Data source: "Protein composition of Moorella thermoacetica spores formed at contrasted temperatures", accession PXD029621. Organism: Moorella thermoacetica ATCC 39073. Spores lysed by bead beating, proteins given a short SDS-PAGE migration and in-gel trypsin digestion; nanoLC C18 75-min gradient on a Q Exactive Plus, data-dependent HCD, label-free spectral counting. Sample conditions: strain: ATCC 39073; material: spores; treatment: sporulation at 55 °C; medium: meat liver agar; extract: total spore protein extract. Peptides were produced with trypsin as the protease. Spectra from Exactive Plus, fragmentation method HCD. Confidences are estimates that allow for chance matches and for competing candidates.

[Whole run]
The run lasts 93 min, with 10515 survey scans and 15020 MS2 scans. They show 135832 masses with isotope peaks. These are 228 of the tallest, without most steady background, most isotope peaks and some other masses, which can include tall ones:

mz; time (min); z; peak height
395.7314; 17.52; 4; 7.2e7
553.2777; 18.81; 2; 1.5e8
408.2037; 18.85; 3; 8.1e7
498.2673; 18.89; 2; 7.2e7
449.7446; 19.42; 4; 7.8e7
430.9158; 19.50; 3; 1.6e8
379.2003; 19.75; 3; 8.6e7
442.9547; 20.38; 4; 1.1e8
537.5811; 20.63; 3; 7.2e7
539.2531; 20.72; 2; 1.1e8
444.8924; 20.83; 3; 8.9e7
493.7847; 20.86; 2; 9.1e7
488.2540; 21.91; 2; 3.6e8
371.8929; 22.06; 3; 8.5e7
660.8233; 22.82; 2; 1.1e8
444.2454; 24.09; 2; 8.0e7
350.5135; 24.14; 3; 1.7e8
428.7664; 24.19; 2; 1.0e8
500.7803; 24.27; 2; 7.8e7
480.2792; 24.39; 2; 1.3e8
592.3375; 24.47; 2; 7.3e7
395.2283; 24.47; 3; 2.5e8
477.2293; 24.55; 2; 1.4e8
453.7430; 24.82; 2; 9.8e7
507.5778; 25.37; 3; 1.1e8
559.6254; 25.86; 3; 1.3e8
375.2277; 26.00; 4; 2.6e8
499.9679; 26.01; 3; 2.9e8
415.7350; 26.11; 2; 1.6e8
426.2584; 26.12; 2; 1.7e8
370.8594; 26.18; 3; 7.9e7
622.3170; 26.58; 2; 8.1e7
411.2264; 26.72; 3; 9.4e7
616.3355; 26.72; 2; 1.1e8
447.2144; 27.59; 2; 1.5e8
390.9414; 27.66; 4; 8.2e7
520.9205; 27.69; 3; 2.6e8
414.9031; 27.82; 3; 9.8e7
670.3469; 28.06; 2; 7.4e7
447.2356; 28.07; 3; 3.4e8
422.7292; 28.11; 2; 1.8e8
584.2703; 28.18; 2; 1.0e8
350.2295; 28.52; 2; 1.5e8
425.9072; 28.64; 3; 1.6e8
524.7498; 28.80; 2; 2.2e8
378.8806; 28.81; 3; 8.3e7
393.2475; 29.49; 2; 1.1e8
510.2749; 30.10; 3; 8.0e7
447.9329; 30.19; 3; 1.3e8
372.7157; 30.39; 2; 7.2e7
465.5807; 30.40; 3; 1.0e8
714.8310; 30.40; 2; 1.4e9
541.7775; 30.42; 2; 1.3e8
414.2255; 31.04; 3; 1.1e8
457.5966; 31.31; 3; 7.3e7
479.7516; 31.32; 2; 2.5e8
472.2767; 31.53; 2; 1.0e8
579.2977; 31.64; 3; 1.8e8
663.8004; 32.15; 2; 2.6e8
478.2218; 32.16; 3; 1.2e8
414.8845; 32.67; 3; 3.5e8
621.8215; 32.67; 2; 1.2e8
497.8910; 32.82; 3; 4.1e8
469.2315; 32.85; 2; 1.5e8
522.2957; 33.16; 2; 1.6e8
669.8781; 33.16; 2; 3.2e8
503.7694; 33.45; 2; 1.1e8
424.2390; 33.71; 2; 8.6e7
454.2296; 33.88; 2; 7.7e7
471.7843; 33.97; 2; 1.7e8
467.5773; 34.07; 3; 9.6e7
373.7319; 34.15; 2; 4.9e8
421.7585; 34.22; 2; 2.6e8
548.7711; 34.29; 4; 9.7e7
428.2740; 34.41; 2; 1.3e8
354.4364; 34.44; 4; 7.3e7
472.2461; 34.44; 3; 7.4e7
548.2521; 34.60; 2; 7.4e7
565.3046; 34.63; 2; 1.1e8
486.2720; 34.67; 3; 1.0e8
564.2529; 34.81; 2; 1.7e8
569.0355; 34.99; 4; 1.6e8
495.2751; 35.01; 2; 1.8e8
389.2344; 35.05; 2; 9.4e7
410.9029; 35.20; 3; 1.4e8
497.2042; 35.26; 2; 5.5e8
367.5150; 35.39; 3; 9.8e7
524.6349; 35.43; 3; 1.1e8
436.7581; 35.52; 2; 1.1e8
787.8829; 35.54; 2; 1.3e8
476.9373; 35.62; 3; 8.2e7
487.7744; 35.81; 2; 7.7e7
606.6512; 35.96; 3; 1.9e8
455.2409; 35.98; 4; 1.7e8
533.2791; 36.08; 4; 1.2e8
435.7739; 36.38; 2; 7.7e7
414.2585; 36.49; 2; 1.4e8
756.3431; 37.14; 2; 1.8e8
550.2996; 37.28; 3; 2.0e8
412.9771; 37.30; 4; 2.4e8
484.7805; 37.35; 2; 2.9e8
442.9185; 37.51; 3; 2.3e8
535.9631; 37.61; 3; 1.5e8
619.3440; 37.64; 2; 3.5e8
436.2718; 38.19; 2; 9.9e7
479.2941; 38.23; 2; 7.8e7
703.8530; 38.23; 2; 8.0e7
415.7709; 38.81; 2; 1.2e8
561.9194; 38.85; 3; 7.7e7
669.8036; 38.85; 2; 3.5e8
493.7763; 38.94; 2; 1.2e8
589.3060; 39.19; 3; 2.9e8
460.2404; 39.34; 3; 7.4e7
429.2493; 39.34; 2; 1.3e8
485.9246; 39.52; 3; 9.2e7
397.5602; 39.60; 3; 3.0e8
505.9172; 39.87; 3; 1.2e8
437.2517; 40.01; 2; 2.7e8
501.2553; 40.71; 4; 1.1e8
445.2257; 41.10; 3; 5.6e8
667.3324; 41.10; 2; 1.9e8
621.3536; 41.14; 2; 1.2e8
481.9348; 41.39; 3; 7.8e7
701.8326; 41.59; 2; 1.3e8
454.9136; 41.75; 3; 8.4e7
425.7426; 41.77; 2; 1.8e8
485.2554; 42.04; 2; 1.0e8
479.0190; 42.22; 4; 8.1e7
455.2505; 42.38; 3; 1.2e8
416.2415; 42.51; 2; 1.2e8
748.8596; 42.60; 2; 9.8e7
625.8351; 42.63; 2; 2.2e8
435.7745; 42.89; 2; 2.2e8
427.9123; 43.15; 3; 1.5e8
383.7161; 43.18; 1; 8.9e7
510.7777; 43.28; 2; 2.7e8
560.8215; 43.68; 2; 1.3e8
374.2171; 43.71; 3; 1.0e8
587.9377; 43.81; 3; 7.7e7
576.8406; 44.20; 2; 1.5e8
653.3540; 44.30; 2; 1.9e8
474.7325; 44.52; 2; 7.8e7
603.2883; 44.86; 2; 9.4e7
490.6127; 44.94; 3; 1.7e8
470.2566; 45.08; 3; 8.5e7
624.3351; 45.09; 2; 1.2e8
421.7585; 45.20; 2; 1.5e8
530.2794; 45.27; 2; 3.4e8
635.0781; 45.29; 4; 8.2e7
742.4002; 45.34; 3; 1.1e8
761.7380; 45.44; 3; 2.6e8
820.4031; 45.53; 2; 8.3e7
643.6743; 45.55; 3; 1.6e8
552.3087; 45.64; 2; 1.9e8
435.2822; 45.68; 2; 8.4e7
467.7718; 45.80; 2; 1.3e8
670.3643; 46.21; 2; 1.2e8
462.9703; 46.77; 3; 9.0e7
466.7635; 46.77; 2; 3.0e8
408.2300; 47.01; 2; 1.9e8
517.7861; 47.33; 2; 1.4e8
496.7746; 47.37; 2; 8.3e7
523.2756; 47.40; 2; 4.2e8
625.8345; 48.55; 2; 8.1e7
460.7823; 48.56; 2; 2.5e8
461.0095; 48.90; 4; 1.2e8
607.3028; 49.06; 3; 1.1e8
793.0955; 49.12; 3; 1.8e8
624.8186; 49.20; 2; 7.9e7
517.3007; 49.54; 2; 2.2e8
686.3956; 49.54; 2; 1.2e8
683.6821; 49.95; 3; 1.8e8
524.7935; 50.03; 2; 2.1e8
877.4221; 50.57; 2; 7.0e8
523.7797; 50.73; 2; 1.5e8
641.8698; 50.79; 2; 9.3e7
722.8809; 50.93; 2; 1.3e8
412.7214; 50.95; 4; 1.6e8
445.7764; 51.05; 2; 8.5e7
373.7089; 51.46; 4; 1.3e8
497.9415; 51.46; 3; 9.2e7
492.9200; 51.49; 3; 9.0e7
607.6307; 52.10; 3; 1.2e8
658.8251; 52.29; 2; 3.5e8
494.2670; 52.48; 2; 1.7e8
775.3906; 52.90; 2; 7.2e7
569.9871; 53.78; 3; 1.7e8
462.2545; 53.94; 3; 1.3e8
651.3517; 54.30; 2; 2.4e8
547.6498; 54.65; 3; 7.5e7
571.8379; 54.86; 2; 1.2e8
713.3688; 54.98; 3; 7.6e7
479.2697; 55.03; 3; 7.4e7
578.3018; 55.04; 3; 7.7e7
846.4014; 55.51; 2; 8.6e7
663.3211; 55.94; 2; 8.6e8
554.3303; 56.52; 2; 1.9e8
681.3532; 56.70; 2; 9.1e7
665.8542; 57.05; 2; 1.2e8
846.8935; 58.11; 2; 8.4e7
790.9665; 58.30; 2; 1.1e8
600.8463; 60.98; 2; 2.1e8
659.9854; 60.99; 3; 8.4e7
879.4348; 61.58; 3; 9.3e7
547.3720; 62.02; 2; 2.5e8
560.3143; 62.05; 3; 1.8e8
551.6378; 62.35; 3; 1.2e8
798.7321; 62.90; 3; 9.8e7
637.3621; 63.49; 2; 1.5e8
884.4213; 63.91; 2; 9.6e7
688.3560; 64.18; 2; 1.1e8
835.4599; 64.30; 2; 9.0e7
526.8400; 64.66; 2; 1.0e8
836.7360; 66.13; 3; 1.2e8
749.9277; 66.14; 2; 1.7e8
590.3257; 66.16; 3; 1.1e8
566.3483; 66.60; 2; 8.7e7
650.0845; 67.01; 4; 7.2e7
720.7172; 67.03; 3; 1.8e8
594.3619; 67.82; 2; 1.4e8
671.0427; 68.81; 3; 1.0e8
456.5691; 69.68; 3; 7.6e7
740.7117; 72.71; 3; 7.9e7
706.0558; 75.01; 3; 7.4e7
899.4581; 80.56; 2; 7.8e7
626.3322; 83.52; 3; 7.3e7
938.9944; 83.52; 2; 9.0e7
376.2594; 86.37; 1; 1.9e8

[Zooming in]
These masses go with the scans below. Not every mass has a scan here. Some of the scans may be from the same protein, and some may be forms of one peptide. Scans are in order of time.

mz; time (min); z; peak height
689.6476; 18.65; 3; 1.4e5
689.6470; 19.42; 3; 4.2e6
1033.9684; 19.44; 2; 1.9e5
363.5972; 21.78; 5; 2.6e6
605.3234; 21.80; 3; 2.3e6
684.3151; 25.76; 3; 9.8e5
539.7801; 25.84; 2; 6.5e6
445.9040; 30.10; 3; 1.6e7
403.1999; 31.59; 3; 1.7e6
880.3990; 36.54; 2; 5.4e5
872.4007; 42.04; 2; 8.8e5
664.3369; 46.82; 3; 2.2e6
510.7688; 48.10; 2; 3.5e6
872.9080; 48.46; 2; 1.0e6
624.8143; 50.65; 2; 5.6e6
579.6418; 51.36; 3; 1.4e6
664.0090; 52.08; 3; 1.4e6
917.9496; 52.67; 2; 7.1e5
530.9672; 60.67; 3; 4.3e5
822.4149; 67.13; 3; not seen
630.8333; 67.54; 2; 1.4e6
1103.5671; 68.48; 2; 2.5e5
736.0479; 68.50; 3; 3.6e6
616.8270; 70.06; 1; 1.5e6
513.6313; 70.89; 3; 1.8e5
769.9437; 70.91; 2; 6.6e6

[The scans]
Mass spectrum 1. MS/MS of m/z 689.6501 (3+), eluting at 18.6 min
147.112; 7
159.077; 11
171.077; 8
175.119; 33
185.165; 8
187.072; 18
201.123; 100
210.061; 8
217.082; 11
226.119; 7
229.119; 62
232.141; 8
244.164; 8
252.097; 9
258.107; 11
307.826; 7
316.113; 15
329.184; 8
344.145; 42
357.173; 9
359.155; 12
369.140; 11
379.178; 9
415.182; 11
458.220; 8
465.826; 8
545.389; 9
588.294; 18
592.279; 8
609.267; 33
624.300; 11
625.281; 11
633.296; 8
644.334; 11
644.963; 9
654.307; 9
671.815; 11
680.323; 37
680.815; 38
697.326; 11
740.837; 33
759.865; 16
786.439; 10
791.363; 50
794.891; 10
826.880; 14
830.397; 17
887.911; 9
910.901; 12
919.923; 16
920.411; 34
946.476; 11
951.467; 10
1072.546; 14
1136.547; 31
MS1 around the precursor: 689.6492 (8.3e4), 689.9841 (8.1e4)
Peptide call: VEDAATSEQGEGGKVTEM[+15.9949]GR
ID confidence: 0.99
Source protein: CRISPR-associated protein, Csd2 family (Moth_0495, Q2RL64)
Annotated peaks: 175.119 is y1 +R, 232.141 is y2 +G, 379.178 is y3 +M[+15.9949], 609.267 is y5 +TE, 1136.547 is y11, 697.326 is y13^2+ +EQ, 740.837 is y14^2+ +S, 791.363 is y15^2+ +T, 826.880 is y16^2+ +A, 919.923 is y18^2+ +DA, 229.119 is b2 +VE, 344.145 is b3 +D, 415.182 is b4 +A, 644.334 is y6-64, 1072.546 is y11-64, 887.911 is y18-64^2+, 910.901 is y18-18^2+, 201.123 is a2, 159.077 is internal DA-28, 187.072 is internal DA, 217.082 is internal SE, 258.107 is internal EQ, 316.113 is internal EDA, 359.155 is internal DAAT

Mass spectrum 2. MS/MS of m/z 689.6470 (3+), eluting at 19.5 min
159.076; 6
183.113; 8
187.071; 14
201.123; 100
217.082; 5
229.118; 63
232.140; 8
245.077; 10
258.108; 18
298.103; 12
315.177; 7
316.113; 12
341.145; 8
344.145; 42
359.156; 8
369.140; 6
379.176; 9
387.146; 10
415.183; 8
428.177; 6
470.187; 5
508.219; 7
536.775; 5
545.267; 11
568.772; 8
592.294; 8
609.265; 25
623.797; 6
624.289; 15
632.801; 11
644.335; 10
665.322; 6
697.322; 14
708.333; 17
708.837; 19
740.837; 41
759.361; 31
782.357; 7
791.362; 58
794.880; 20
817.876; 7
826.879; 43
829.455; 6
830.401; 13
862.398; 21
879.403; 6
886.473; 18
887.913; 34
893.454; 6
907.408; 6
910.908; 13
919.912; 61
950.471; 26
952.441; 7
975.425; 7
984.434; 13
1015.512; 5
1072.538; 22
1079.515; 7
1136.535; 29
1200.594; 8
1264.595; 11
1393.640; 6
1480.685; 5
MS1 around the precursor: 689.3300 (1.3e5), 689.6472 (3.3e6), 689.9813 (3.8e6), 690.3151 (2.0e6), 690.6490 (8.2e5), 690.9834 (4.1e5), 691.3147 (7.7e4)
The same precursor as scan 1. Shared peaks include scan 1's y3, y5, y11, y13^2+, y14^2+, y15^2+, y16^2+ and y18^2+.
Peptide call: VEDAATSEQGEGGKVTEM[+15.9949]GR
ID confidence: 0.99
Source protein: CRISPR-associated protein, Csd2 family (Moth_0495, Q2RL64)
Annotated peaks: 232.140 is y2 +GR, 379.176 is y3 +M[+15.9949], 508.219 is y4 +E, 609.265 is y5 +T, 708.333 is y6 +V, 893.454 is y8 +GK, 950.471 is y9 +G, 1079.515 is y10 +E, 1136.535 is y11 +G, 568.772 is y11^2+, 1264.595 is y12 +Q, 632.801 is y12^2+, 1393.640 is y13 +E, 697.322 is y13^2+, 740.837 is y14^2+ +S, 791.362 is y15^2+ +T, 826.879 is y16^2+ +A, 862.398 is y17^2+ +A, 919.912 is y18^2+ +D, 984.434 is y19^2+ +E, 229.118 is b2 +VE, 344.145 is b3 +D, 415.183 is b4 +A, 315.177 is y3-64, 545.267 is y5-64, 644.335 is y6-64, 829.455 is y8-64, 886.473 is y9-64, 1015.512 is y10-64, 1072.538 is y11-64, 536.775 is y11-64^2+, 1200.594 is y12-64, 623.797 is y12-18^2+, 624.289 is y12-17^2+, 665.322 is y13-64^2+, 708.837 is y14-64^2+, 759.361 is y15-64^2+, 782.357 is y15-18^2+, 794.880 is y16-64^2+, 817.876 is y16-18^2+, 830.401 is y17-64^2+, 887.913 is y18-64^2+, 910.908 is y18-18^2+, 952.441 is y19-64^2+, 975.425 is y19-18^2+, 201.123 is a2, 159.076 is internal DA-28, 187.071 is internal DA, 217.082 is internal SE, 245.077 is internal ED, 258.108 is internal EQ, 298.103 is internal EDA-18, 316.113 is internal EDA, 359.156 is internal DAAT

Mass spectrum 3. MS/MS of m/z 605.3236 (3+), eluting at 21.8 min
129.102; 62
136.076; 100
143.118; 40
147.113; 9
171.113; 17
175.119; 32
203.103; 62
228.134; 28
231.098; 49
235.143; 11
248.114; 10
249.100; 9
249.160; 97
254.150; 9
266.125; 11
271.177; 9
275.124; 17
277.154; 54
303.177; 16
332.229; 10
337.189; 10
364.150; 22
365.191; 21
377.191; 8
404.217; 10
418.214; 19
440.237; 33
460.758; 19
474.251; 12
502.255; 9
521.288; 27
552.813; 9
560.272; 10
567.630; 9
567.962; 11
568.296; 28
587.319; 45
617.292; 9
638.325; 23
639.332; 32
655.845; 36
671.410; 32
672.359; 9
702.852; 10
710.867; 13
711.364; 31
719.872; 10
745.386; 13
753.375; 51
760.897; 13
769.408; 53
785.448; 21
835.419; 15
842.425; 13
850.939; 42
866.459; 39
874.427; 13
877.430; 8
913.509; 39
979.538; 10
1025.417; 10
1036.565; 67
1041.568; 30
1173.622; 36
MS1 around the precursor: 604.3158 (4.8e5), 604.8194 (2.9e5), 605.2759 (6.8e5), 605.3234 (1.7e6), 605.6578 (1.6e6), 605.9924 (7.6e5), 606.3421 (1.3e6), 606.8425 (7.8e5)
Peptide call: IYVQHHGILNAQHQR
ID confidence: 0.99
Source protein: CRISPR-associated protein, Csd2 family (Moth_0495, Q2RL64)
Annotated peaks: 175.119 is y1 +R, 303.177 is y2 +Q, 440.237 is y3 +H, 568.296 is y4 +Q, 639.332 is y5 +A, 753.375 is y6 +N, 377.191 is y6^2+, 866.459 is y7 +L, 979.538 is y8 +I, 1036.565 is y9 +G, 1173.622 is y10 +H, 587.319 is y10^2+, 655.845 is y11^2+ +H, 719.872 is y12^2+ +Q, 769.408 is y13^2+ +V, 850.939 is y14^2+ +Y, 567.630 is y14^3+, 277.154 is b2 +IY, 835.419 is b7, 418.214 is b7^2+, 711.364 is y12-17^2+, 760.897 is y13-17^2+, 842.425 is y14-17^2+, 249.160 is a2, 143.118 is internal GI-28, 171.113 is internal GI, 228.134 is internal VQ, 266.125 is internal QH, 275.124 is internal HH, 365.191 is internal VQH, 502.255 is internal VQHH, 136.076 is imm. Y, 567.962 is y14^3+ isotope

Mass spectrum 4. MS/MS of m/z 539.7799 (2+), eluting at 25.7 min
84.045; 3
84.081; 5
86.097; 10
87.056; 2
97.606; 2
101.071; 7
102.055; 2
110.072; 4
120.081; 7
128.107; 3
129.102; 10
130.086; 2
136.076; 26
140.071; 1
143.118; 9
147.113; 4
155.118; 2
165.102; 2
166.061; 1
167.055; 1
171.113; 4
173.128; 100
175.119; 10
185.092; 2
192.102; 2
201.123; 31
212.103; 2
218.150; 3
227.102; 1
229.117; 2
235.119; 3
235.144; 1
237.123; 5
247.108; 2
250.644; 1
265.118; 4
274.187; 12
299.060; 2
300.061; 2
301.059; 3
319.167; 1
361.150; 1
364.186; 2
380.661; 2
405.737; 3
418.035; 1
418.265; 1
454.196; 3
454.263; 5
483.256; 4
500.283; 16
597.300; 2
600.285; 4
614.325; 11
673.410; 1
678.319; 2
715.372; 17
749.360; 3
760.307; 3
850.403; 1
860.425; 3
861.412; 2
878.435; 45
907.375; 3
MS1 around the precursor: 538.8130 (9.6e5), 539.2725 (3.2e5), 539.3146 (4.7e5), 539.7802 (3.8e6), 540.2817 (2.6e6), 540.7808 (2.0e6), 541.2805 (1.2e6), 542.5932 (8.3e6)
Peptide call: TVYTNPEVR
ID confidence: 0.99
Source protein: CRISPR-associated protein, Csd2 family (Moth_0495, Q2RL64)
Annotated peaks: 175.119 is y1 +R, 274.187 is y2 +V, 500.283 is y4 +PE, 250.644 is y4^2+, 614.325 is y5 +N, 715.372 is y6 +T, 878.435 is y7 +Y, 201.123 is b2 +TV, 364.186 is b3 +Y, 483.256 is y4-17, 597.300 is y5-17, 860.425 is y7-18, 861.412 is y7-17, 173.128 is a2, 212.103 is internal NP, 227.102 is internal PE, 229.117 is internal EV, 237.123 is internal YT-28, 247.108 is internal YT-18, 265.118 is internal YT, 84.045 is imm. E-18, 87.056 is imm. N, 102.055 is imm. E, 136.076 is imm. Y

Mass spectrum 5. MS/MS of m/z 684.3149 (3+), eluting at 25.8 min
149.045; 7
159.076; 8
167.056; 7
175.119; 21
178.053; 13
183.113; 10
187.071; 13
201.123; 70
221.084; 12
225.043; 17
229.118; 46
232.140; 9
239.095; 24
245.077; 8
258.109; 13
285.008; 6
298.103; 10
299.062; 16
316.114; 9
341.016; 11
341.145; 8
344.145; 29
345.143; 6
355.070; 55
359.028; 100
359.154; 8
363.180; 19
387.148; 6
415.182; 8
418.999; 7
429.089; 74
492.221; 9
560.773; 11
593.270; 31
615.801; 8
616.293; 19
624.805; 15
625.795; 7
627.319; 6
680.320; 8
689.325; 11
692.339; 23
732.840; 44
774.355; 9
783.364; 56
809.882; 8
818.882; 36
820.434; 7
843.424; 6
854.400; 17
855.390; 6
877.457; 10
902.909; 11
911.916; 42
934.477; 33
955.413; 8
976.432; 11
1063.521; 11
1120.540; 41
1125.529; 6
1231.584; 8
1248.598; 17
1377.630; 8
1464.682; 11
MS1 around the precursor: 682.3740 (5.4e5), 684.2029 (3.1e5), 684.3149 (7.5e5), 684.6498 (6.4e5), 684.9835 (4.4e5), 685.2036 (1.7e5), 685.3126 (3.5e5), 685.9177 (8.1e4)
Against scan 2, the neutral mass is about 16.00 Da lighter. Recurring here: that scan's b2, b3, b4 and y2. Moved by the same mass: scan 2's y3 to 363.180, y4 to 492.221, y5 to 593.270, y6 to 692.339, y8 to 877.457.
Peptide call: VEDAATSEQGEGGKVTEMGR
ID confidence: 0.99
Source protein: CRISPR-associated protein, Csd2 family (Moth_0495, Q2RL64)
Annotated peaks: 175.119 is y1 +R, 232.140 is y2 +G, 363.180 is y3 +M, 492.221 is y4 +E, 593.270 is y5 +T, 692.339 is y6 +V, 820.434 is y7 +K, 877.457 is y8 +G, 934.477 is y9 +G, 1063.521 is y10 +E, 1120.540 is y11 +G, 560.773 is y11^2+, 1248.598 is y12 +Q, 624.805 is y12^2+, 1377.630 is y13 +E, 689.325 is y13^2+, 1464.682 is y14 +S, 732.840 is y14^2+, 783.364 is y15^2+ +T, 818.882 is y16^2+ +A, 854.400 is y17^2+ +A, 911.916 is y18^2+ +D, 976.432 is y19^2+ +E, 229.118 is b2 +VE, 344.145 is b3 +D, 415.182 is b4 +A, 615.801 is y12-18^2+, 616.293 is y12-17^2+, 680.320 is y13-18^2+, 774.355 is y15-18^2+, 809.882 is y16-18^2+, 902.909 is y18-18^2+, 201.123 is a2, 159.076 is internal DA-28, 187.071 is internal DA, 245.077 is internal ED, 258.109 is internal EQ, 298.103 is internal EDA-18, 316.114 is internal EDA, 345.143 is internal SEQ, 359.154 is internal DAAT, 387.148 is internal EDAA

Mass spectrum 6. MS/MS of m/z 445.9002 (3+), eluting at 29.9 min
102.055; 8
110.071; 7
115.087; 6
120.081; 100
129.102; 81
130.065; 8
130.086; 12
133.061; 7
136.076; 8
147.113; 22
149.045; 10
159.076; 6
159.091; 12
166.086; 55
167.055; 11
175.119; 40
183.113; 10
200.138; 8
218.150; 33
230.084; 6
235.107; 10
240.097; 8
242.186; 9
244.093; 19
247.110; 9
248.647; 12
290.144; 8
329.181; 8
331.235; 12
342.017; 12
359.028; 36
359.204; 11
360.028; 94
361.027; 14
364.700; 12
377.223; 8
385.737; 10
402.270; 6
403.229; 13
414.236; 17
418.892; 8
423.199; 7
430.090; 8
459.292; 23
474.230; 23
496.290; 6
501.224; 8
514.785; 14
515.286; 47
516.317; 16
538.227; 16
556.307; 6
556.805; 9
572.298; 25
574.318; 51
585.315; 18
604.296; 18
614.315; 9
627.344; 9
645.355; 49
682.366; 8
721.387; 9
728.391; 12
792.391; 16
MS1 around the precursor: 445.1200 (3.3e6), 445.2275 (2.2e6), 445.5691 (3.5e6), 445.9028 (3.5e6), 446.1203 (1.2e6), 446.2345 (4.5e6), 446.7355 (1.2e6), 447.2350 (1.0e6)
Peptide call: KIRDWVDM[+15.9949]TR
ID confidence: 0.90
Source protein: CRISPR-associated protein, Csd2 family (Moth_0495, Q2RL64)
Annotated peaks: 175.119 is y1 +R, 423.199 is y3 +M[+15.9949]T, 538.227 is y4 +D, 604.296 is y9^2+, 242.186 is b2 +KI, 359.204 is y3-64, 474.230 is y4-64, 572.298 is y9-64^2+, 496.290 is b4-17, 248.647 is b4-17^2+, 682.366 is b5-17, 159.091 is imm. W
Likely also present: LKEQDFDGAIAK, charge 3, m/z 445.57; its peaks: 147.113 is y1, 218.150 is y2, 331.235 is y3, 402.270 is y4, 459.292 is y5, 574.318 is y6, 614.315 is b5, 721.387 is y7

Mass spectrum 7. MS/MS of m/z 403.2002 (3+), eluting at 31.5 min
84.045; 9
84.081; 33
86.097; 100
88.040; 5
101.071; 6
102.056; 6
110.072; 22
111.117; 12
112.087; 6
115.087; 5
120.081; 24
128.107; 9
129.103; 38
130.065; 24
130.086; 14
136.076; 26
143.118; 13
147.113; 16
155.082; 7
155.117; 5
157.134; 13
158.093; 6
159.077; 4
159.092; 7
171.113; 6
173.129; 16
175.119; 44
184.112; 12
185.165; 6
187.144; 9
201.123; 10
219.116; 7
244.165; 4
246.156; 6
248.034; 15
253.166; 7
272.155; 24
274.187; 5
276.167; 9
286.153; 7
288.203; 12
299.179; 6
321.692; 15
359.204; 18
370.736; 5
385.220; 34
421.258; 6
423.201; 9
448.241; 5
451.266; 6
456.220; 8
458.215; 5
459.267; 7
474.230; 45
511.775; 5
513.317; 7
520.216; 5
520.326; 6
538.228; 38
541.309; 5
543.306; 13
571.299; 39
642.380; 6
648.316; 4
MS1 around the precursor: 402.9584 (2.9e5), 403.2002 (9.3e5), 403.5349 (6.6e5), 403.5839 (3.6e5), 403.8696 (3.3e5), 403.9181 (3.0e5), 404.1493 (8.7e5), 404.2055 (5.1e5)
Compared with scan 6, the neutral mass is about 128.10 Da lighter. Recurring here: that scan's y1, y3 and y4.
Peptide call: IRDWVDM[+15.9949]TR
ID confidence: 0.99
Source protein: CRISPR-associated protein, Csd2 family (Moth_0495, Q2RL64)
Annotated peaks: 175.119 is y1 +R, 276.167 is y2 +T, 423.201 is y3 +M[+15.9949], 538.228 is y4 +D, 385.220 is b3 +IRD, 571.299 is b4 +W, 286.153 is b4^2+, 158.093 is y1-17, 359.204 is y3-64, 474.230 is y4-64, 520.216 is y4-18, 253.166 is b2-17, 543.306 is a4, 458.215 is internal RDW, 86.097 is imm. L/I, 88.040 is imm. D, 112.087 is imm. R-17, 159.092 is imm. W

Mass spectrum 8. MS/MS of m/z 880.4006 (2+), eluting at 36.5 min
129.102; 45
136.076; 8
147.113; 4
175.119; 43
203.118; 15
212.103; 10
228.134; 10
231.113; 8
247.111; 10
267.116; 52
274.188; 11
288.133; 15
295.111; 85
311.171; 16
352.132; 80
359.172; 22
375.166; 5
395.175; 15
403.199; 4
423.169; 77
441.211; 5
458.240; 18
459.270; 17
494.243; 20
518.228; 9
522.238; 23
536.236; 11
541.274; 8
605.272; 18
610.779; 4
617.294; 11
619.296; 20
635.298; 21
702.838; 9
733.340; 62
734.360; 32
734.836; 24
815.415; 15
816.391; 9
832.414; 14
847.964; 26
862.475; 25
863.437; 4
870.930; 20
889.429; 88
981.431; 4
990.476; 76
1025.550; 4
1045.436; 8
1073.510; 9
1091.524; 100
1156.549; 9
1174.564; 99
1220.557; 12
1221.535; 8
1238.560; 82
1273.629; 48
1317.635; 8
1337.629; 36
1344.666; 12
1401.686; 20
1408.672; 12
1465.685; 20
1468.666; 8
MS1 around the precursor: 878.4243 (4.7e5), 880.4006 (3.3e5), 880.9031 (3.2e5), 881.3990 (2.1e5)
Peptide call: M[+15.9949]FGAVM[+15.9949]TTGVNC[+57.0215]GQVR
ID confidence: 0.99
Source protein: CRISPR-associated protein, Csd2 family (Moth_0495, Q2RL64)
Annotated peaks: 175.119 is y1 +R, 274.188 is y2 +V, 459.270 is y4 +GQ, 619.296 is y5 +C[+57.0215], 733.340 is y6 +N, 832.414 is y7 +V, 889.429 is y8 +G, 990.476 is y9 +T, 1091.524 is y10 +T, 1238.560 is y11 +M[+15.9949], 1337.629 is y12 +V, 1408.672 is y13 +A, 1465.685 is y14 +G, 295.111 is b2 +M[+15.9949]F, 352.132 is b3 +G, 423.169 is b4 +A, 522.238 is b5 +V, 1073.510 is y10-18, 1174.564 is y11-64, 1220.557 is y11-18, 1221.535 is y11-17, 610.779 is y11-18^2+, 1273.629 is y12-64, 1344.666 is y13-64, 1401.686 is y14-64, 231.113 is b2-64, 288.133 is b3-64, 359.172 is b4-64, 458.240 is b5-64, 605.272 is b6-64, 267.116 is a2, 395.175 is a4, 494.243 is a5, 228.134 is internal QV, 247.111 is internal VM[+15.9949], 375.166 is internal GAVM[+15.9949]

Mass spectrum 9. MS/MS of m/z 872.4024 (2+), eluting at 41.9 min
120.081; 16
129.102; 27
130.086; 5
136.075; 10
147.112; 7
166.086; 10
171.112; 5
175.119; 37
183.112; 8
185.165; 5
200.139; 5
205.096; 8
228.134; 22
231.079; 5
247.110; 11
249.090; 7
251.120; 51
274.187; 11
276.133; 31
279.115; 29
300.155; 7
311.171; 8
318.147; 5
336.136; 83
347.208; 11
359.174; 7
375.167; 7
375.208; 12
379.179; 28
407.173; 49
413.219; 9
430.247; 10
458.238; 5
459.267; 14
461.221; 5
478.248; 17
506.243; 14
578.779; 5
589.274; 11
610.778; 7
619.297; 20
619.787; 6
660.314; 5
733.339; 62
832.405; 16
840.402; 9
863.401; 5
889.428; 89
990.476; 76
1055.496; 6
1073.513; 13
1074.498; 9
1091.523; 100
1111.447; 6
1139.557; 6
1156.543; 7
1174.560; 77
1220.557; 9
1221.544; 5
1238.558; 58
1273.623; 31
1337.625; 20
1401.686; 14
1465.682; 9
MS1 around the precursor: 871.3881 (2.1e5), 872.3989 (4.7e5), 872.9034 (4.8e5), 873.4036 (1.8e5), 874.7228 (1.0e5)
Compared with scan 8, this peptide measures about 16.00 Da lighter. Shared peaks include scan 8's y6, y7, y8, y9, y10, y11, y12 and y14. Shifted by that mass: that scan's b2 to 279.115, b3 to 336.136, b4 to 407.173, b5 to 506.243.
Peptide call: MFGAVM[+15.9949]TTGVNC[+57.0215]GQVR
ID confidence: 0.99
Source protein: CRISPR-associated protein, Csd2 family (Moth_0495, Q2RL64)
Annotated peaks: 175.119 is y1 +R, 274.187 is y2 +V, 459.267 is y4 +GQ, 619.297 is y5 +C[+57.0215], 733.339 is y6 +N, 832.405 is y7 +V, 889.428 is y8 +G, 990.476 is y9 +T, 1091.523 is y10 +T, 1238.558 is y11 +M[+15.9949], 619.787 is y11^2+, 1337.625 is y12 +V, 1465.682 is y14 +GA, 279.115 is b2 +MF, 336.136 is b3 +G, 407.173 is b4 +A, 506.243 is b5 +V, 1073.513 is y10-18, 1074.498 is y10-17, 1174.560 is y11-64, 1220.557 is y11-18, 610.778 is y11-18^2+, 1273.623 is y12-64, 660.314 is y12-18^2+, 1401.686 is y14-64, 1221.544 is b12-64, 251.120 is a2, 379.179 is a4, 478.248 is a5, 840.402 is p-64^2+, 863.401 is p-18^2+, 171.112 is internal AV, 200.139 is internal QV-28, 205.096 is internal FG, 228.134 is internal QV, 231.079 is internal M[+15.9949]T-18, 247.110 is internal VM[+15.9949], 249.090 is internal M[+15.9949]T, 276.133 is internal FGA, 318.147 is internal AVM[+15.9949], 375.167 is internal GAVM[+15.9949], 120.081 is imm. F

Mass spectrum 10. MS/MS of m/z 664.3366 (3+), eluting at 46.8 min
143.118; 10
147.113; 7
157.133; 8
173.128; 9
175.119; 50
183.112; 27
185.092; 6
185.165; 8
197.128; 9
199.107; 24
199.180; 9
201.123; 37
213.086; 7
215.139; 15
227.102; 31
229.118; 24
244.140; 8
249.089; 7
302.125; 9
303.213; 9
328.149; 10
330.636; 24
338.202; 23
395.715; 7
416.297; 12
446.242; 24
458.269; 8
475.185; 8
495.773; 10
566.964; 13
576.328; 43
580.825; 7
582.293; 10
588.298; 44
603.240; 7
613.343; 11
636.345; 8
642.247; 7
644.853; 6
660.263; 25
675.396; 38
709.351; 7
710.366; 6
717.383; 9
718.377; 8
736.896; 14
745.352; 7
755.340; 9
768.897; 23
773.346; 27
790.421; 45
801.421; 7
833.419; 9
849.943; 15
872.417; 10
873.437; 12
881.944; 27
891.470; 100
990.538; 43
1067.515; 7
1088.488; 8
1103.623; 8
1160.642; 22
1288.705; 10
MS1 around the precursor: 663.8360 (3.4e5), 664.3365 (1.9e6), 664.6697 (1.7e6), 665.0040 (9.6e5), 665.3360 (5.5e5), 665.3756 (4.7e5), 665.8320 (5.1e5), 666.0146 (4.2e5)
Peptide call: LDPETM[+15.9949]QGLVTDVC[+57.0215]LKR
ID confidence: 0.99
Source protein: CRISPR-associated protein, Csd2 family (Moth_0495, Q2RL64)
Annotated peaks: 175.119 is y1 +R, 303.213 is y2 +K, 416.297 is y3 +L, 576.328 is y4 +C[+57.0215], 675.396 is y5 +V, 338.202 is y5^2+, 790.421 is y6 +D, 395.715 is y6^2+, 891.470 is y7 +T, 446.242 is y7^2+, 990.538 is y8 +V, 495.773 is y8^2+, 1103.623 is y9 +L, 1160.642 is y10 +G, 580.825 is y10^2+, 1288.705 is y11 +Q, 644.853 is y11^2+, 718.377 is y12^2+ +M[+15.9949], 768.897 is y13^2+ +T, 833.419 is y14^2+ +E, 881.944 is y15^2+ +P, 588.298 is y15^3+, 229.118 is b2 +LD, 636.345 is y11-17^2+, 736.896 is y13-64^2+, 801.421 is y14-64^2+, 849.943 is y15-64^2+, 873.437 is y15-17^2+, 201.123 is a2, 185.092 is internal DP-28, 199.107 is internal PE-28, 213.086 is internal DP, 227.102 is internal PE, 249.089 is internal TM[+15.9949], 328.149 is internal PET, 475.185 is internal PETM[+15.9949], 603.240 is internal PETM[+15.9949]Q, 660.263 is internal PETM[+15.9949]QG

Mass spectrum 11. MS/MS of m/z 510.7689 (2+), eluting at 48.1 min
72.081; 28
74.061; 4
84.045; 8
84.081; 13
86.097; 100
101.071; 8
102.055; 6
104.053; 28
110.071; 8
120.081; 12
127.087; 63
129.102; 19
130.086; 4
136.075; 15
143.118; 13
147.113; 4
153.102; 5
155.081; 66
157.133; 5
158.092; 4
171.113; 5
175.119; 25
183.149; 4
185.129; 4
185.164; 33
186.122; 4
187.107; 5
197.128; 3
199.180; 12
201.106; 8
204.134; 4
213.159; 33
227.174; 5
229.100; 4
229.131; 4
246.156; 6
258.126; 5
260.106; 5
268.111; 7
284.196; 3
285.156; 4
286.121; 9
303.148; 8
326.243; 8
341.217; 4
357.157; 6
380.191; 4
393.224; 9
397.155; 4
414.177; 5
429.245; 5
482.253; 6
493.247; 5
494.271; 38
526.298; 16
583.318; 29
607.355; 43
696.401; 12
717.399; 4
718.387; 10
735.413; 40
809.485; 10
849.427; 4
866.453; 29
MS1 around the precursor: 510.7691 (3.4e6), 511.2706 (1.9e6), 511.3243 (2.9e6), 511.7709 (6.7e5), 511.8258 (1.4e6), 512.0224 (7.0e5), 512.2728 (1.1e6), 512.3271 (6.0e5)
Peptide call: GPMQLTFAR
ID confidence: 0.99
Source protein: CRISPR-associated protein, Csd2 family (Moth_0495, Q2RL64)
Annotated peaks: 175.119 is y1 +R, 246.156 is y2 +A, 393.224 is y3 +F, 494.271 is y4 +T, 607.355 is y5 +L, 735.413 is y6 +Q, 866.453 is y7 +M, 482.253 is y8^2+ +P, 155.081 is b2 +GP, 286.121 is b3 +M, 414.177 is b4 +Q, 158.092 is y1-17, 229.131 is y2-17, 717.399 is y6-18, 718.387 is y6-17, 849.427 is y7-17, 268.111 is b3-18, 397.155 is b4-17, 127.087 is a2, 258.126 is a3, 201.106 is internal PM-28, 229.100 is internal PM, 260.106 is internal MQ, 357.157 is internal PMQ, 74.061 is imm. T, 84.045 is imm. Q-17, 86.097 is imm. L/I, 101.071 is imm. Q, 104.053 is imm. M, 120.081 is imm. F
Likely also present: LVLLGPPGAGK, charge 2, m/z 511.32; its peaks: 147.113 is y1, 204.134 is y2, 213.159 is b2, 326.243 is b3, 429.245 is y5, 526.298 is y6, 583.318 is y7, 696.401 is y8, 809.485 is y9

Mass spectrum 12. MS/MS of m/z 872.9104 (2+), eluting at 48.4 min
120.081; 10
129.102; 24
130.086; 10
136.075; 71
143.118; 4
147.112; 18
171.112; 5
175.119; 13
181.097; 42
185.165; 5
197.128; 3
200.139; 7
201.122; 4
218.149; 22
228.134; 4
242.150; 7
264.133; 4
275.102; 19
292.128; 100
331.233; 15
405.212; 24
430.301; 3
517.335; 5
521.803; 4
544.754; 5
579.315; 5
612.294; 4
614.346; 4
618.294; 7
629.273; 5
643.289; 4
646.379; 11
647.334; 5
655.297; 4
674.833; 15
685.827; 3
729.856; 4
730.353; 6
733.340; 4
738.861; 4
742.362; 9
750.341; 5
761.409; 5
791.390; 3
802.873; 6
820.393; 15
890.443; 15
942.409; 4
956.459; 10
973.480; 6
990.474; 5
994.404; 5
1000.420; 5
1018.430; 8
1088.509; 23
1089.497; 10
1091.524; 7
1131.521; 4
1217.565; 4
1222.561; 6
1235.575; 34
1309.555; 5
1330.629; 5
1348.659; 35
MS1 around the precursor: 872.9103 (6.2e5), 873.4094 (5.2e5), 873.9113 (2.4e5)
Peptide call: M[+15.9949]FGAVMTTGVNC[+57.0215]GQVR with an M+1 precursor
ID confidence: 0.35
Alternative assignments: MFGAVM[+15.9949]TTGVNC[+57.0215]GQVR with an M+1 precursor, probability 0.15; other, probability 0.50
These differ only in where the modification sits.
Source protein: CRISPR-associated protein, Csd2 family (Moth_0495, Q2RL64), if the peptide is right
Annotated peaks under the best match: 175.119 is y1 +R, 733.340 is y6, 990.474 is y9 +TGV, 1091.524 is y10 +T, 1222.561 is y11 +M, 120.081 is imm. F

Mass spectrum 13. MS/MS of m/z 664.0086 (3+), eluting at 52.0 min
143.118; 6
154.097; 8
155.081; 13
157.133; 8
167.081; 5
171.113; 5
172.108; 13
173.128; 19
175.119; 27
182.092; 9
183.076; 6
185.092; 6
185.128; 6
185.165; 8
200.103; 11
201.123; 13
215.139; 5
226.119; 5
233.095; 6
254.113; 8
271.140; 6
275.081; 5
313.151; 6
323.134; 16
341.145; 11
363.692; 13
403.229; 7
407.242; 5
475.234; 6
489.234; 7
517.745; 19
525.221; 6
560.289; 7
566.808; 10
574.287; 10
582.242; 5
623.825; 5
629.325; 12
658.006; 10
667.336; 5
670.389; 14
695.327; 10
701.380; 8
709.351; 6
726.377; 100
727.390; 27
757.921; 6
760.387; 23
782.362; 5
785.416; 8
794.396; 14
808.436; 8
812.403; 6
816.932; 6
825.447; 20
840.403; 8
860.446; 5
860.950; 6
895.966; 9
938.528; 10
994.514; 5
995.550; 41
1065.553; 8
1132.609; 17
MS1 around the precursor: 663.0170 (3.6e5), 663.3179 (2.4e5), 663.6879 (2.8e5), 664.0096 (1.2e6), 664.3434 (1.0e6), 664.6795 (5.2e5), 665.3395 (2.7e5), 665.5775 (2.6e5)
Peptide call: QAASLGGC[+57.0215]IHGLVPPEVER
ID confidence: 0.99
Source protein: Phosphopantetheine adenylyltransferase (coaD, Q2RHB8)
Annotated peaks: 175.119 is y1 +R, 403.229 is y3 +VE, 629.325 is y5 +PE, 726.377 is y6 +P, 363.692 is y6^2+, 825.447 is y7 +V, 938.528 is y8 +L, 995.550 is y9 +G, 1132.609 is y10 +H, 566.808 is y10^2+, 760.387 is y14^2+, 816.932 is y15^2+ +L, 860.446 is y16^2+ +S, 895.966 is y17^2+ +A, 200.103 is b2 +QA, 271.140 is b3 +A, 794.396 is b16^2+, 709.351 is y6-17, 182.092 is b2-18, 183.076 is b2-17, 254.113 is b3-17, 341.145 is b4-17, 840.403 is b9-18, 489.234 is b10-18^2+, 517.745 is b11-18^2+, 574.287 is b12-18^2+, 623.825 is b13-18^2+, 172.108 is a2, 658.006 is p-18^3+, 143.118 is internal LG-28, 171.113 is internal LG, 173.128 is internal SL-28, 201.123 is internal SL, 275.081 is internal GGC[+57.0215], 407.242 is internal HGLV, 860.950 is y16^2+ isotope

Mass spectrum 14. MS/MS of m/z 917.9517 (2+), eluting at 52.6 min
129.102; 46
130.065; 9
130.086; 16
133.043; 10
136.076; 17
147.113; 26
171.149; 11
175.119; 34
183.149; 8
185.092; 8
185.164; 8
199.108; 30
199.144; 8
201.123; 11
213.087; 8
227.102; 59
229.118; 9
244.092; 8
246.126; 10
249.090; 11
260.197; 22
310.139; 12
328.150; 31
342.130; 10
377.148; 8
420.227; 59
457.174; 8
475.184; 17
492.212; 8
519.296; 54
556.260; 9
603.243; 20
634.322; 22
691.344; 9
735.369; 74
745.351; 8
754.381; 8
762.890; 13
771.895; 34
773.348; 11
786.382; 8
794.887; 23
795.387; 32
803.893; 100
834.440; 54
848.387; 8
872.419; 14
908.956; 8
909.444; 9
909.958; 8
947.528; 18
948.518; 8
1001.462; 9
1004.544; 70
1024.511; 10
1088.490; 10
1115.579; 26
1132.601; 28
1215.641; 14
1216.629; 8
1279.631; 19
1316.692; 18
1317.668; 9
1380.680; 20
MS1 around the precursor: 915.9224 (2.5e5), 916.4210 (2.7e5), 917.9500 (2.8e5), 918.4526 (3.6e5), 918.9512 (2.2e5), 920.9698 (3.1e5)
Relative to scan 10, the neutral mass is about 156.10 Da lighter. The peaks in common include that scan's b2. Moved by the same mass: that scan's y2 to 147.113 (y1 here), y3 to 260.197 (y2 here), y4 to 420.227 (y3 here), y5 to 519.296 (y4 here), y6 to 634.322 (y5 here).
Peptide call: LDPETM[+15.9949]QGLVTDVC[+57.0215]LK
ID confidence: 0.99
Source protein: CRISPR-associated protein, Csd2 family (Moth_0495, Q2RL64)
Annotated peaks: 147.113 is y1 +K, 260.197 is y2 +L, 420.227 is y3 +C[+57.0215], 519.296 is y4 +V, 634.322 is y5 +D, 735.369 is y6 +T, 834.440 is y7 +V, 947.528 is y8 +L, 1004.544 is y9 +G, 1132.601 is y10 +Q, 1279.631 is y11 +M[+15.9949], 1380.680 is y12 +T, 803.893 is y14^2+ +PE, 229.118 is b2 +LD, 556.260 is b5 +PET, 1001.462 is b9, 129.102 is y1-18, 130.086 is y1-17, 1115.579 is y10-17, 1215.641 is y11-64, 1316.692 is y12-64, 771.895 is y14-64^2+, 794.887 is y14-18^2+, 795.387 is y14-17^2+, 201.123 is a2, 909.444 is p-17^2+, 185.092 is internal DP-28, 199.108 is internal PE-28, 213.087 is internal DP, 227.102 is internal PE, 249.090 is internal TM[+15.9949], 310.139 is internal PET-18, 328.150 is internal PET, 342.130 is internal DPE, 377.148 is internal TM[+15.9949]Q, 475.184 is internal PETM[+15.9949], 603.243 is internal PETM[+15.9949]Q, 133.043 is imm. C(cam)

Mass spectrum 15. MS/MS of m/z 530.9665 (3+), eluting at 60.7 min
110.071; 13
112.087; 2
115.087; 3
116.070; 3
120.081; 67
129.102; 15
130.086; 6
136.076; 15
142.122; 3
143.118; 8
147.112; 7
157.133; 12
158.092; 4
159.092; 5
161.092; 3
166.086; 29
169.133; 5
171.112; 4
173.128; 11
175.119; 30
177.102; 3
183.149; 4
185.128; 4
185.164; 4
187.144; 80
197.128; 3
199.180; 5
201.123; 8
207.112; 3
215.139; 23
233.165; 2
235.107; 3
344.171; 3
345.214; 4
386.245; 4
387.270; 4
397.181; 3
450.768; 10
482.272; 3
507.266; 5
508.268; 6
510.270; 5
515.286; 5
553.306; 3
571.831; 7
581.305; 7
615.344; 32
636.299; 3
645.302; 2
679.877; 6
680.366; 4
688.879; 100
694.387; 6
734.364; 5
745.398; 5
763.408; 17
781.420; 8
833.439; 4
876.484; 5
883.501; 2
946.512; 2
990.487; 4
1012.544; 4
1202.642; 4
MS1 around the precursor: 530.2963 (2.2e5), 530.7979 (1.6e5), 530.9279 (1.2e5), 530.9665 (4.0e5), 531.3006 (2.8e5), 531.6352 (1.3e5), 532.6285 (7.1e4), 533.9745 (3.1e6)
Peptide call: TLFSLEERVELVR
ID confidence: 0.99
Source protein: Phosphopantetheine adenylyltransferase (coaD, Q2RHB8)
Annotated peaks: 175.119 is y1 +R, 387.270 is y3 +LV, 386.245 is y6^2+ +RVE, 450.768 is y7^2+ +E, 515.286 is y8^2+ +E, 571.831 is y9^2+ +L, 615.344 is y10^2+ +S, 688.879 is y11^2+ +F, 215.139 is b2 +TL, 158.092 is y1-17, 883.501 is y7-17, 1012.544 is y8-17, 679.877 is y11-18^2+, 680.366 is y11-17^2+, 197.128 is b2-18, 187.144 is a2, 173.128 is internal SL-28, 201.123 is internal SL, 207.112 is internal FS-28, 235.107 is internal FS, 112.087 is imm. R-17, 120.081 is imm. F

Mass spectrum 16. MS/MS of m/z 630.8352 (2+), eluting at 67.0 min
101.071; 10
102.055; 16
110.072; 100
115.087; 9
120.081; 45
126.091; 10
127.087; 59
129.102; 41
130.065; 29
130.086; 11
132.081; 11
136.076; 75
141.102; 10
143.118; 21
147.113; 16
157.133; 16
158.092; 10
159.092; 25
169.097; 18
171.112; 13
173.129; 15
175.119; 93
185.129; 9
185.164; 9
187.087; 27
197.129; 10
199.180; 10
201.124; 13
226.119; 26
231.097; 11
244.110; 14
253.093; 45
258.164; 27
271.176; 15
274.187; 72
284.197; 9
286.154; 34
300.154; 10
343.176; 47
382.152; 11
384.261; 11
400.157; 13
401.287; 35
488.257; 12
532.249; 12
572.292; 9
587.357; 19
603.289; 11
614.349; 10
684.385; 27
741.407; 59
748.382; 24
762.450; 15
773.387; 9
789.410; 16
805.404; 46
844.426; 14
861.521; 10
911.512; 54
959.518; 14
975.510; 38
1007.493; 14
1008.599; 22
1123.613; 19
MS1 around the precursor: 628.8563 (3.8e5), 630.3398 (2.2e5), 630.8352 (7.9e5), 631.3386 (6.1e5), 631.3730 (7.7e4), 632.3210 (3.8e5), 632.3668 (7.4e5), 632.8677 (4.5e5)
Peptide call: HDFVLLFDVR
ID confidence: 0.85
Alternative assignments: other, probability 0.15
Source protein: CRISPR-associated protein, Csd2 family (Moth_0495, Q2RL64)
Annotated peaks: 175.119 is y1 +R, 274.187 is y2 +V, 762.450 is y6, 861.521 is y7 +V, 1123.613 is y9 +DF, 253.093 is b2 +HD, 400.157 is b3 +F, 158.092 is y1-17, 382.152 is b3-18, 110.072 is imm. H, 120.081 is imm. F

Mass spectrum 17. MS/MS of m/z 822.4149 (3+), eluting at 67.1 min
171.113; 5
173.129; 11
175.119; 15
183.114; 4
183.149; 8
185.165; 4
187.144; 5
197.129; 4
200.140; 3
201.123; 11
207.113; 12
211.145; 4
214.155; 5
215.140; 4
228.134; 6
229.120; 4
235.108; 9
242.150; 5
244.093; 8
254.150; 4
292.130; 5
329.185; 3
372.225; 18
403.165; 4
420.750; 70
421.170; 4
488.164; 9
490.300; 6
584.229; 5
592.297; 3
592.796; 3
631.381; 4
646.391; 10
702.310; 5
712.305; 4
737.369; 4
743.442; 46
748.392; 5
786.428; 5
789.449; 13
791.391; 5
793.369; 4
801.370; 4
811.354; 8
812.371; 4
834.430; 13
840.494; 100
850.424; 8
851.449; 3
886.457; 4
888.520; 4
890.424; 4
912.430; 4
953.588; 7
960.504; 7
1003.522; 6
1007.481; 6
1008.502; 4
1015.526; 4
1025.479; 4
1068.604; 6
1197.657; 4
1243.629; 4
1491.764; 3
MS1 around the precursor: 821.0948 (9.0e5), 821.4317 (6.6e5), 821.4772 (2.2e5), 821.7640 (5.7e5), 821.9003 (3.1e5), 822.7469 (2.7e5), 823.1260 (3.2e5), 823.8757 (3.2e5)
Peptide call: SFADYQVTINEEDLPPGVTLTR
ID confidence: 0.99
Source protein: CRISPR-associated protein, Csd2 family (Moth_0495, Q2RL64)
Annotated peaks: 175.119 is y1 +R, 490.300 is y4 +TLT, 646.391 is y6 +GV, 743.442 is y7 +P, 372.225 is y7^2+, 840.494 is y8 +P, 420.750 is y8^2+, 953.588 is y9 +L, 1068.604 is y10 +D, 1197.657 is y11 +E, 235.108 is b2 +SF, 421.170 is b4 +AD, 584.229 is b5 +Y, 712.305 is b6 +Q, 811.354 is b7 +V, 1025.479 is b9 +TI, 403.165 is b4-18, 1007.481 is b9-18, 207.113 is a2, 173.129 is internal VT-28, 183.114 is internal VT-18, 183.149 is internal LP-28, 187.144 is internal TI-28, 197.129 is internal TI-18, 200.140 is internal QV-28, 201.123 is internal VT, 211.145 is internal LP, 215.140 is internal TI, 228.134 is internal QV, 229.120 is internal DL, 244.093 is internal NE, 254.150 is internal PGV, 292.130 is internal YQ, 329.185 is internal QVT, 488.164 is internal NEED

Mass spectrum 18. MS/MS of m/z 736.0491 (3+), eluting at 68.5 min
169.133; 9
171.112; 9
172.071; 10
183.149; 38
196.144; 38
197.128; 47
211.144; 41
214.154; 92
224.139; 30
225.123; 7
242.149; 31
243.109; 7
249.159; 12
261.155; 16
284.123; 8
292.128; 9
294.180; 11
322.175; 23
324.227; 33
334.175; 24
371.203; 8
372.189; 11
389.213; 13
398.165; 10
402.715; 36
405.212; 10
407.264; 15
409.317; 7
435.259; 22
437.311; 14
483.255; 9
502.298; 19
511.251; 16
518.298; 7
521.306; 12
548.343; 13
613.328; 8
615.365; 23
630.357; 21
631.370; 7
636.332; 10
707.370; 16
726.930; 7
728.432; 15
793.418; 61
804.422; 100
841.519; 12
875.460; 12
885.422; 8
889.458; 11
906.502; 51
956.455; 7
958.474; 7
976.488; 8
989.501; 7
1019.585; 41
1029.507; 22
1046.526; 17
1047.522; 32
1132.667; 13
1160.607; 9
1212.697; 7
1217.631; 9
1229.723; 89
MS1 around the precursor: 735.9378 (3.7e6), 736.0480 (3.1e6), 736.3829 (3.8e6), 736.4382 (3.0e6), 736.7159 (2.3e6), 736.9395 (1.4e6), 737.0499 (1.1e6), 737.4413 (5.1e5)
Peptide call: GLYIFSHASALGNAPADNLFK
ID confidence: 0.99
Source protein: CRISPR-associated protein, Csd2 family (Moth_0495, Q2RL64)
Annotated peaks: 294.180 is y2 +FK, 407.264 is y3 +L, 521.306 is y4 +N, 261.155 is y4^2+, 636.332 is y5 +D, 707.370 is y6 +A, 804.422 is y7 +P, 402.715 is y7^2+, 875.460 is y8 +A, 989.501 is y9 +N, 1046.526 is y10 +G, 171.112 is b2 +GL, 334.175 is b3 +Y, 889.458 is b8, 976.488 is b9 +S, 1047.522 is b10 +A, 1160.607 is b11 +L, 1217.631 is b12 +G, 958.474 is b9-18, 1029.507 is b10-18, 243.109 is internal GNA, 284.123 is internal PAD, 398.165 is internal PADN, 511.251 is internal YIFS
Likely also present: QLPLLLYQIQNK, charge 2, m/z 735.94; its peaks: 242.149 is b2, 389.213 is y3, 502.298 is y4, 630.357 is y5, 793.418 is y6, 841.519 is b7, 906.502 is y7, 1019.585 is y8, 1132.667 is y9, 1229.723 is y10

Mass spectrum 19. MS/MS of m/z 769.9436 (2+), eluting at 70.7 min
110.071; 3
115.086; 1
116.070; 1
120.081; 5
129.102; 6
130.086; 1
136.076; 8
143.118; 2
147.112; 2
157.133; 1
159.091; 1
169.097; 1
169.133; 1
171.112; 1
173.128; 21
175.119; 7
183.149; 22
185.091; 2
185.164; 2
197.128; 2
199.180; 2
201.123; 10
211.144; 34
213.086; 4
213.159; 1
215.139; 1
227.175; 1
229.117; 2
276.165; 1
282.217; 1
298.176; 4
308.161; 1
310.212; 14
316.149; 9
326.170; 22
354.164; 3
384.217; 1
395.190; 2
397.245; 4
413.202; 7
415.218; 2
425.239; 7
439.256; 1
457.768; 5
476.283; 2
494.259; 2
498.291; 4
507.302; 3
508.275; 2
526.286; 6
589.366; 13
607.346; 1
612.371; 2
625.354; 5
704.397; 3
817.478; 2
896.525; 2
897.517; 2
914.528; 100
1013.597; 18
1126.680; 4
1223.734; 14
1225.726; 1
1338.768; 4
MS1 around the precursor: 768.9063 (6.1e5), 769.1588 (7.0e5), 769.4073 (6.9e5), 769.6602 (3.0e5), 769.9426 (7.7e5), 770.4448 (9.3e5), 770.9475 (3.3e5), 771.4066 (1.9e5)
Peptide call: SIDPIVPLDISITR
ID confidence: 0.99
Source protein: CRISPR-associated protein, Csd2 family (Moth_0495, Q2RL64)
Annotated peaks: 175.119 is y1 +R, 276.165 is y2 +T, 476.283 is y4 +SI, 589.366 is y5 +I, 704.397 is y6 +D, 817.478 is y7 +L, 914.528 is y8 +P, 457.768 is y8^2+, 1013.597 is y9 +V, 507.302 is y9^2+, 1126.680 is y10 +I, 1223.734 is y11 +P, 612.371 is y11^2+, 1338.768 is y12 +D, 201.123 is b2 +SI, 316.149 is b3 +D, 413.202 is b4 +P, 526.286 is b5 +I, 625.354 is b6 +V, 896.525 is y8-18, 395.190 is b4-18, 508.275 is b5-18, 607.346 is b6-18, 173.128 is a2, 498.291 is a5, 169.133 is internal VP-28, 183.149 is internal PI-28, 185.091 is internal DP-28, 185.164 is internal IV-28, 197.128 is internal VP, 211.144 is internal PI, 213.086 is internal DP, 213.159 is internal IV, 215.139 is internal IT, 229.117 is internal ID, 310.212 is internal PIV, 326.170 is internal IDP, 425.239 is internal DPIV, 439.256 is internal IDPI

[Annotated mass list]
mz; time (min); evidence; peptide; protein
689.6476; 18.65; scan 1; VEDAATSEQGEGGKVTEM[+15.9949]GR; CRISPR-associated protein, Csd2 family (Q2RL64)
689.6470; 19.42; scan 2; VEDAATSEQGEGGKVTEM[+15.9949]GR; CRISPR-associated protein, Csd2 family (Q2RL64)
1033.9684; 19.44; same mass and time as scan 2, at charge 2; VEDAATSEQGEGGKVTEM[+15.9949]GR; CRISPR-associated protein, Csd2 family (Q2RL64)
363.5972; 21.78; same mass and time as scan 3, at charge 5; IYVQHHGILNAQHQR; CRISPR-associated protein, Csd2 family (Q2RL64)
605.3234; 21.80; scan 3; IYVQHHGILNAQHQR; CRISPR-associated protein, Csd2 family (Q2RL64)
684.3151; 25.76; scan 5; VEDAATSEQGEGGKVTEMGR; CRISPR-associated protein, Csd2 family (Q2RL64)
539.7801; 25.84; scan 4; TVYTNPEVR; CRISPR-associated protein, Csd2 family (Q2RL64)
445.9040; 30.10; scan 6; KIRDWVDM[+15.9949]TR; CRISPR-associated protein, Csd2 family (Q2RL64)
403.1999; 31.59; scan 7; IRDWVDM[+15.9949]TR; CRISPR-associated protein, Csd2 family (Q2RL64)
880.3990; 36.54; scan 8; M[+15.9949]FGAVM[+15.9949]TTGVNC[+57.0215]GQVR; CRISPR-associated protein, Csd2 family (Q2RL64)
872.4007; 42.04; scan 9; MFGAVM[+15.9949]TTGVNC[+57.0215]GQVR; CRISPR-associated protein, Csd2 family (Q2RL64)
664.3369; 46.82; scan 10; LDPETM[+15.9949]QGLVTDVC[+57.0215]LKR; CRISPR-associated protein, Csd2 family (Q2RL64)
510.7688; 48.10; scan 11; GPMQLTFAR; CRISPR-associated protein, Csd2 family (Q2RL64)
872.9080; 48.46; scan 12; M[+15.9949]FGAVMTTGVNC[+57.0215]GQVR with an M+1 precursor (only a guess); CRISPR-associated protein, Csd2 family (Q2RL64), if the peptide is right
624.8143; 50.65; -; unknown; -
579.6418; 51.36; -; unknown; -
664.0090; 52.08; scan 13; QAASLGGC[+57.0215]IHGLVPPEVER; coaD
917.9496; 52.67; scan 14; LDPETM[+15.9949]QGLVTDVC[+57.0215]LK; CRISPR-associated protein, Csd2 family (Q2RL64)
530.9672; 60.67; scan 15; TLFSLEERVELVR; coaD
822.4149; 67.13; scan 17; SFADYQVTINEEDLPPGVTLTR; CRISPR-associated protein, Csd2 family (Q2RL64)
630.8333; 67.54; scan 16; HDFVLLFDVR; CRISPR-associated protein, Csd2 family (Q2RL64)
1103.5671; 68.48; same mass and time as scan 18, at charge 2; GLYIFSHASALGNAPADNLFK; CRISPR-associated protein, Csd2 family (Q2RL64)
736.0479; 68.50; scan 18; GLYIFSHASALGNAPADNLFK; CRISPR-associated protein, Csd2 family (Q2RL64)
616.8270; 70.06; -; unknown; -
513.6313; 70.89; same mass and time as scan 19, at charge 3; SIDPIVPLDISITR; CRISPR-associated protein, Csd2 family (Q2RL64)
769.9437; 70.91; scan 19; SIDPIVPLDISITR; CRISPR-associated protein, Csd2 family (Q2RL64)

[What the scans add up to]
- Scans 1, 2, 3, 4, 5, 6, 7, 8, 9, 10, 11, 14, 16, 17, 18 and 19: 13 peptides of CRISPR-associated protein, Csd2 family (Moth_0495, Q2RL64). These scans cover residues 2-20, 36-62, 70-84, 119-157, 163-182, 238-258 and 273-294 of its 297 residues. Scan 12 may belong here too.
- Scans 13 and 15: 2 peptides of Phosphopantetheine adenylyltransferase (coaD, Q2RHB8). These scans cover residues 43-55 and 133-151 of its 160 residues.